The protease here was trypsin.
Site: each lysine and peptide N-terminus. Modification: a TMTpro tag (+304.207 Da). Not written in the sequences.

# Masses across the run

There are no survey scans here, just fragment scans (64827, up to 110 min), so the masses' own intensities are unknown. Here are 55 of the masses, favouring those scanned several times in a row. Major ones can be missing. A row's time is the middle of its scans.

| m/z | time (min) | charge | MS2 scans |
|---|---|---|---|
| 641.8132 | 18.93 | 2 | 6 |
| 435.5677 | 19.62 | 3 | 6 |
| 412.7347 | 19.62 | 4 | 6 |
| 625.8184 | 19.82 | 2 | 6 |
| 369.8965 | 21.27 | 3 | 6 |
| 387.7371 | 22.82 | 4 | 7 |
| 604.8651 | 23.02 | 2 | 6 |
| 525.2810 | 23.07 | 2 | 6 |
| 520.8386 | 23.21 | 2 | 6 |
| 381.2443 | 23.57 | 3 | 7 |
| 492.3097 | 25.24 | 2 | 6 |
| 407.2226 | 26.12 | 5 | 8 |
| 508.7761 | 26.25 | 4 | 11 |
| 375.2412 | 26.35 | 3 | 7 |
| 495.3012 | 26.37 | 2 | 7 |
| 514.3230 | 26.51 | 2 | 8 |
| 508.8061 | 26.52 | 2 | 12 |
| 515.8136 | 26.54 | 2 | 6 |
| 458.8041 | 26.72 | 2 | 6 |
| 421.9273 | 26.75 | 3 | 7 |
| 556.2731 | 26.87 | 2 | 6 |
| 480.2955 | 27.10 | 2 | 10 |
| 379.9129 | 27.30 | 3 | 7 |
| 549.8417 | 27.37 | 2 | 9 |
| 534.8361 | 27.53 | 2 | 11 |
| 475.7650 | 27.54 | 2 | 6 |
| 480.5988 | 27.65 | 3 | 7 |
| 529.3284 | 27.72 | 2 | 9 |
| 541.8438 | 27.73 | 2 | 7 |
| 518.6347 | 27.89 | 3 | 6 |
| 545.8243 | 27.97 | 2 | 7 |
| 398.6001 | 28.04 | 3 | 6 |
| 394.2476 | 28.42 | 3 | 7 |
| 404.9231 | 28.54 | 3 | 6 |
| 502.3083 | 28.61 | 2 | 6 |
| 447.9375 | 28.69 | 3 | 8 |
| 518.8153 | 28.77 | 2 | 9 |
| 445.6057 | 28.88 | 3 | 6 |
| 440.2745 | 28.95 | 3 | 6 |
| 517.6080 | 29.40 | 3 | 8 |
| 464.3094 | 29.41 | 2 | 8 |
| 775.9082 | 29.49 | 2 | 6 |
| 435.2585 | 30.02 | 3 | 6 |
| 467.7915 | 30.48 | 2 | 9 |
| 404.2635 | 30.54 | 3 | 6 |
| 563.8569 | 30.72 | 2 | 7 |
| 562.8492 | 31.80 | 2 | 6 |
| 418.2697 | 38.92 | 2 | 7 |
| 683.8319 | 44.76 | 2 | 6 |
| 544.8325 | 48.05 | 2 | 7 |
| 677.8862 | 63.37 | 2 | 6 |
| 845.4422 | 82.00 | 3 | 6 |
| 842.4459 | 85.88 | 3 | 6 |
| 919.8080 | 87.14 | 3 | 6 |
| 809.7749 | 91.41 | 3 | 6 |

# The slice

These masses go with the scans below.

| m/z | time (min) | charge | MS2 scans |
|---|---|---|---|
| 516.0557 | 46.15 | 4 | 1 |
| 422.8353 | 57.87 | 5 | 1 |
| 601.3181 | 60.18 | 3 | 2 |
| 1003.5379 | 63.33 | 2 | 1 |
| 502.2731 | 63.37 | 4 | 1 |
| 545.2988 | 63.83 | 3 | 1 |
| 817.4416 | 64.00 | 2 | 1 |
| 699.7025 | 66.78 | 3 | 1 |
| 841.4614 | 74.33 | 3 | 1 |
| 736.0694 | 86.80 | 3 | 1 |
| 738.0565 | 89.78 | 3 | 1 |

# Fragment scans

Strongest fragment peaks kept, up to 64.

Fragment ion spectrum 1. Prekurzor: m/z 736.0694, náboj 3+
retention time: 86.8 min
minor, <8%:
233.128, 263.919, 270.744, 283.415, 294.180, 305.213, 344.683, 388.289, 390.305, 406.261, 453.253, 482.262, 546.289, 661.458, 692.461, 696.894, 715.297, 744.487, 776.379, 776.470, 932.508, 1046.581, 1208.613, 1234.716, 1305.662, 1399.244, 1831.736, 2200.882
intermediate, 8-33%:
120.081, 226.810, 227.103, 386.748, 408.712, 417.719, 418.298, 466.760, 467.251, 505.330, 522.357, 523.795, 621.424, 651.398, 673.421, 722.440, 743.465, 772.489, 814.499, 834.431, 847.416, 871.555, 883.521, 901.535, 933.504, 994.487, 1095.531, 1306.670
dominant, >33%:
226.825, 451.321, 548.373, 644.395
Hits:
* LPQ(+0.98)VASPLTFATEEEIR | 0.98
Fragment ions: 644.395 is b3 | 418.298 is b1 | 1095.531 is y9 | 901.535 is b6 | 994.487 is y8 | 847.416 is y7 | 743.465 is b4 | 883.521 is b6-H2O | 120.081 is imm(F) | 814.499 is b5 | 776.379 is y6 | 1208.613 is y10 | 305.213 is whole tag | 1305.662 is y11 | 546.289 is y4 | 390.305 is a1

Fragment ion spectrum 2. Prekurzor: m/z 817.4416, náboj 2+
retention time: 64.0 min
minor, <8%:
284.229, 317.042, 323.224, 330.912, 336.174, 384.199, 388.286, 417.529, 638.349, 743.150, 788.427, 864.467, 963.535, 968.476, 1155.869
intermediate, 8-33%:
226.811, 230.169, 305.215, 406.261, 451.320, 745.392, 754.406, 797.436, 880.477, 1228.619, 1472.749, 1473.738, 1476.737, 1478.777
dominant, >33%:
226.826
Hits:
* TMTLEGMDK | 0.98
Fragment ions: 451.320 is y1 | 406.261 is b1 | 880.477 is b5 | 754.406 is y4 | 305.215 is whole tag | 1228.619 is y8 | 638.349 is b3

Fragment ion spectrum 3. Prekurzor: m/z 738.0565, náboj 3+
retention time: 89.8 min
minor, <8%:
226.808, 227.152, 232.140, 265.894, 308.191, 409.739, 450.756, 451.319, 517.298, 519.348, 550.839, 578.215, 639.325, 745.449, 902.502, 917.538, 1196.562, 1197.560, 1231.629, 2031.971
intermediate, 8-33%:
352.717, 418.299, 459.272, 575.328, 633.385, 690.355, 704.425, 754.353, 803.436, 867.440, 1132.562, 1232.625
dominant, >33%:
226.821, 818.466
Hits:
* LTNANVVDDVIDFM(+15.99)LGR | 0.99
Fragment ions: 818.466 is b5 | 704.425 is b4 | 633.385 is b3 | 803.436 is y7-CH4SO | 1132.562 is y10-CH4SO | 867.440 is y7 | 690.355 is y6-CH4SO | 575.328 is y5-CH4SO | 754.353 is y6 | 418.299 is b1 | 917.538 is b6 | 639.325 is y5 | 519.348 is b2 | 1197.560 is y10+i | 1231.629 is y11-CH4SO | 1196.562 is y10 | 232.140 is y2

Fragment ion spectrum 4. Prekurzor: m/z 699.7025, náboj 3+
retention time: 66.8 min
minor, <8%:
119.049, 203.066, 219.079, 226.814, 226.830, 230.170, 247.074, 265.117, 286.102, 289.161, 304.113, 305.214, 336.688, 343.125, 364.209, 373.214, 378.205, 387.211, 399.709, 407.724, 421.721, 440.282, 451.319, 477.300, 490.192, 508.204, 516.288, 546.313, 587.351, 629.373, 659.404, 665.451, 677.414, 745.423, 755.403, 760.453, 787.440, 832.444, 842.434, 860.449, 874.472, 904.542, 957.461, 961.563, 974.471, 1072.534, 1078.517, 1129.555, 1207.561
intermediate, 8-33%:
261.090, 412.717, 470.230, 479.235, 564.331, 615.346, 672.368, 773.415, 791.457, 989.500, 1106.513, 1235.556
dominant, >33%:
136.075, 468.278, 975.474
Hits:
* TASINLGM(+15.99)N(+0.98)SSALNIGGR | 0.90
Fragment ions: 791.457 is b5 | 564.331 is b3 | 989.500 is y10 | 677.414 is b4 | 787.440 is y8 | 874.472 is y9 | 1129.555 is y12-CH4SO | 629.373 is y6 | 289.161 is y3 | 305.214 is whole tag | 477.300 is b2 | 904.542 is b6 | 516.288 is y5 | 961.563 is b7 | 1072.534 is y11-CH4SO | 659.404 is b4-H2O

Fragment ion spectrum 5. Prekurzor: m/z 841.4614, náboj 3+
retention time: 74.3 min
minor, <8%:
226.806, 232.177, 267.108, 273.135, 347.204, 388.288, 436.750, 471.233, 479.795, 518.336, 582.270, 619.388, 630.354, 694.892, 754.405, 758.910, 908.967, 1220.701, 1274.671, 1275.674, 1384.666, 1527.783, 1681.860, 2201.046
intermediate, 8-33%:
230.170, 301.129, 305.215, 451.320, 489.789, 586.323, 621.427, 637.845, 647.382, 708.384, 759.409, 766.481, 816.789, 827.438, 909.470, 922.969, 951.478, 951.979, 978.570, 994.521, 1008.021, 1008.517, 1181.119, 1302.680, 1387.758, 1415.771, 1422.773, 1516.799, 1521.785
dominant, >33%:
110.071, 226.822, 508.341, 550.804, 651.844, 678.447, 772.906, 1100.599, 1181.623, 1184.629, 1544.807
Hits:
* GREPQLDAMLEHYGIKG | 0.99
Fragment ions: 678.447 is y4 | 772.906 is b11^2 | 651.844 is b9^2 | 508.341 is y2 | 1544.807 is b11 | 550.804 is b7^2 | 1100.599 is b7 | 110.071 is imm(H) | 951.979 is b14^2+i | 708.384 is b10^2 | 586.323 is b8^2 | 489.789 is y6^2 | 951.478 is b14^2 | 978.570 is y6 | 1008.517 is b15^2+i | 922.969 is b13^2 | 621.427 is y3 | 1302.680 is b9 | 647.382 is b3 | 1415.771 is b10 | 305.215 is whole tag | 301.129 is int(HY) | 766.481 is int(YGIK) | 1422.773 is y10 | 1008.021 is b15^2 | 1681.860 is b12 | 1527.783 is b11-NH3 | 630.354 is b3-NH3 | 619.388 is a3 | 518.336 is b2 | 267.108 is int(EH) | 436.750 is b5^2 | 273.135 is int(HY-CO) | 1220.701 is y8 | 471.233 is int(HYGI)

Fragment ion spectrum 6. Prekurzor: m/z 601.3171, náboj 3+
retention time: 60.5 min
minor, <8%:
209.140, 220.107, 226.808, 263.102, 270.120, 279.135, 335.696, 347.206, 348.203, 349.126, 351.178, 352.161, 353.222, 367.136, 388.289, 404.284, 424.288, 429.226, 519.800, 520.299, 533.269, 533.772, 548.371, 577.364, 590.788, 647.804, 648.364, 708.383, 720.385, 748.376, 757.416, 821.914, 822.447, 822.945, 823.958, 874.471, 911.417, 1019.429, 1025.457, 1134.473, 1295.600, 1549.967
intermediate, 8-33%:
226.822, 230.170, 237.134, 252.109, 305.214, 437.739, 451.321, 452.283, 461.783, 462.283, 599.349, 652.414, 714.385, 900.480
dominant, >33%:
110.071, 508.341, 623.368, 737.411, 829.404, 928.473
Hits:
* FFDDVHNN(+0.98)GK | 0.99
Fragment ions: 829.404 is b4 | 508.341 is y2 | 110.071 is imm(H) | 928.473 is b5 | 623.368 is y3 | 737.411 is y4 | 437.739 is y5^2 | 452.283 is b1 | 714.385 is b3 | 451.321 is y1 | 237.134 is int(VH) | 900.480 is a5 | 305.214 is whole tag | 252.109 is int(HN) | 599.349 is b2 | 429.226 is y5-NH3^2 | 367.136 is int(HNN(+0.98)) | 720.385 is y4-NH3 | 874.471 is y5 | 424.288 is a1 | 533.269 is b6^2 | 647.804 is b8^2 | 351.178 is int(VHN) | 263.102 is int(FD) | 352.161 is int(DVH) | 209.140 is int(VH-CO)

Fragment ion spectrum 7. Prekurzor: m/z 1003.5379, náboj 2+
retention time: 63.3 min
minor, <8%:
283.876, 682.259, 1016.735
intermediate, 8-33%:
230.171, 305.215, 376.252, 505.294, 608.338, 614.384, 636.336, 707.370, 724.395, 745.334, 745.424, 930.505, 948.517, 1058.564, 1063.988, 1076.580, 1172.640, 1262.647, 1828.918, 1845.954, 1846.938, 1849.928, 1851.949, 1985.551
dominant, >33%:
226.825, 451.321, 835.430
Hits:
* AEMAQIQGQMYK | 0.50
* AEMAQLQGQMYK | 0.50
The I/L forms fit the peaks equally well.
Fragment ions for the leading candidate: 835.430 is b5 | 451.321 is y1 | 707.370 is b4 | 636.336 is b3 | 930.505 is y5 | 948.517 is b6 | 376.252 is b1 | 505.294 is b2 | 614.384 is y2 | 745.424 is y3 | 1076.580 is b7 | 305.215 is whole tag | 1058.564 is y6 | 608.338 is a3

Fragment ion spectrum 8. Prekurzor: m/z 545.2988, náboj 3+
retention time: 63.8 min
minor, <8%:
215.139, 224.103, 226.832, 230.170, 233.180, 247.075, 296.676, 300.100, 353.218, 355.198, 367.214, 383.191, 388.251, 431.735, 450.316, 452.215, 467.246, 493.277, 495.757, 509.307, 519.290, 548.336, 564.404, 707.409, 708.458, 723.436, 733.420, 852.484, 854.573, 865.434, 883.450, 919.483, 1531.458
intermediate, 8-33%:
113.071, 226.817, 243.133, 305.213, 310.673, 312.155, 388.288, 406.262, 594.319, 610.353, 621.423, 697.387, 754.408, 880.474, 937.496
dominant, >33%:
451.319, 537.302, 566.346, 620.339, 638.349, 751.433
Same neutral mass as scan 2, in a different charge state and at about the same time. Shared peaks include scan 2's b1, b3, b5, y1 and y4.
Hits:
* TMTLEGMDK | 0.99
Fragment ions: 566.346 is y2 | 638.349 is b3 | 451.319 is y1 | 620.339 is b3-H2O | 537.302 is b2 | 751.433 is b4 | 754.408 is y4 | 406.262 is b1 | 937.496 is b6 | 305.213 is whole tag | 610.353 is a3 | 880.474 is b5 | 697.387 is y3 | 243.133 is int(LE) | 723.436 is a4 | 733.420 is b4-H2O | 883.450 is y5 | 865.434 is y5-H2O | 519.290 is b2-H2O | 509.307 is a2 | 215.139 is int(TL) | 548.336 is y2-H2O | 247.075 is int(MD) | 852.484 is a5 | 919.483 is b6-H2O

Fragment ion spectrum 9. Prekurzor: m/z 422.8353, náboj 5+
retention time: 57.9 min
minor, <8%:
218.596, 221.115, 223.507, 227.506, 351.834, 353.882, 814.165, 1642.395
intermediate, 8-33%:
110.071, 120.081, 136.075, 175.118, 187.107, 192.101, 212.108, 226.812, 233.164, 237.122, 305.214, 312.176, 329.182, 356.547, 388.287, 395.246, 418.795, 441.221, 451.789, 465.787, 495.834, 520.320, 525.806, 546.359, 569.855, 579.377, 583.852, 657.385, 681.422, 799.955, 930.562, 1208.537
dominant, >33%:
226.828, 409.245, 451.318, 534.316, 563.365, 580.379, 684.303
Hits:
* IRNEIHVFIN(+0.98)GAEHR | 0.90
Fragment ions: 534.316 is b6^2 | 684.303 is y6 | 409.245 is b4^2 | 110.071 is imm(H) | 465.787 is b5^2 | 356.547 is b6^3 | 312.176 is y2 | 120.081 is imm(F) | 657.385 is b8^2 | 583.852 is b7^2 | 441.221 is y3 | 212.108 is y3-H2O^2 | 305.214 is whole tag | 175.118 is y1 | 799.955 is b11^2 | 525.806 is b6-NH3^2 | 930.562 is b5 | 221.115 is y3^2

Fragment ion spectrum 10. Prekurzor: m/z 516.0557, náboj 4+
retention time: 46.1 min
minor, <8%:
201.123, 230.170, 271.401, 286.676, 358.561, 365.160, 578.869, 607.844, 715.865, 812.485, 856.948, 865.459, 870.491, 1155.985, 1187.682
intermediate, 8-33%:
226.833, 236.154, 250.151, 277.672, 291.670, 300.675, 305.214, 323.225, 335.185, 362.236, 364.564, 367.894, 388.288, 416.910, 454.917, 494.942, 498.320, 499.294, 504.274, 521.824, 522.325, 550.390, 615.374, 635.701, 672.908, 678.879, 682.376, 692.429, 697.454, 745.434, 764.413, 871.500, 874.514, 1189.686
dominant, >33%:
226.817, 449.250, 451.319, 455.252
Hits:
* GHTSKEDFVK isolated at M+1 | 0.99
Fragment ions: 451.319 is y1 | 455.252 is b7^3 | 550.390 is y2 | 250.151 is b2^2 | 362.236 is b1 | 499.294 is b2 | 682.376 is b7^2 | 305.214 is whole tag | 697.454 is y3 | 335.185 is b4-H2O^2 | 300.675 is b3^2 | 416.910 is b6^3 | 764.413 is int(SKED) | 504.274 is b8^3 | 291.670 is b3-H2O^2 | 812.485 is y4

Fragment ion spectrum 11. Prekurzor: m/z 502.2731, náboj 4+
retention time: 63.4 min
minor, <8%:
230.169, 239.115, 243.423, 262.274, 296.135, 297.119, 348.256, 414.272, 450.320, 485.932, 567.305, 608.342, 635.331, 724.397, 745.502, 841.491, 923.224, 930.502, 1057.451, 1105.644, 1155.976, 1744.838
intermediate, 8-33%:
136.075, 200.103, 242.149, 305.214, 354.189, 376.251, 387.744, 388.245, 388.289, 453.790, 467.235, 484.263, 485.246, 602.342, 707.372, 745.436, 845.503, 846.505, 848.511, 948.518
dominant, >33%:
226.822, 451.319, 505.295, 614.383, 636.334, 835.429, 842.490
Hits:
* AEMAQIQGQMYK | 0.50
* AEMAQLQGQMYK | 0.50
The I/L forms fit the peaks equally well.
Fragment ions for the leading candidate: 451.319 is y1 | 505.295 is b2 | 636.334 is b3 | 835.429 is b5 | 614.383 is y2 | 707.372 is b4 | 136.075 is imm(Y) | 305.214 is whole tag | 376.251 is b1 | 242.149 is int(QI) | 200.103 is int(AQ) | 948.518 is b6 | 608.342 is a3 | 930.502 is y5 | 348.256 is a1

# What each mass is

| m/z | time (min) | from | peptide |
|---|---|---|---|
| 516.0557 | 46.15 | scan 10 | GHTSKEDFVK isolated at M+1 |
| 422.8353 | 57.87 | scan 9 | IRNEIHVFIN(+0.98)GAEHR |
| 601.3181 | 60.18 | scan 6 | FFDDVHNN(+0.98)GK |
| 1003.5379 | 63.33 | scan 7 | AEMAQIQGQMYK (I or L uncertain) |
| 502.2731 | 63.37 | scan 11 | AEMAQIQGQMYK (I or L uncertain) |
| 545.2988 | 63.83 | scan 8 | TMTLEGMDK |
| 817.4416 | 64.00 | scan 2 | TMTLEGMDK |
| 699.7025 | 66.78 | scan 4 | TASINLGM(+15.99)N(+0.98)SSALNIGGR |
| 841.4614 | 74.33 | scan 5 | GREPQLDAMLEHYGIKG |
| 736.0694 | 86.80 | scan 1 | LPQ(+0.98)VASPLTFATEEEIR |
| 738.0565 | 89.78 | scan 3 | LTNANVVDDVIDFM(+15.99)LGR |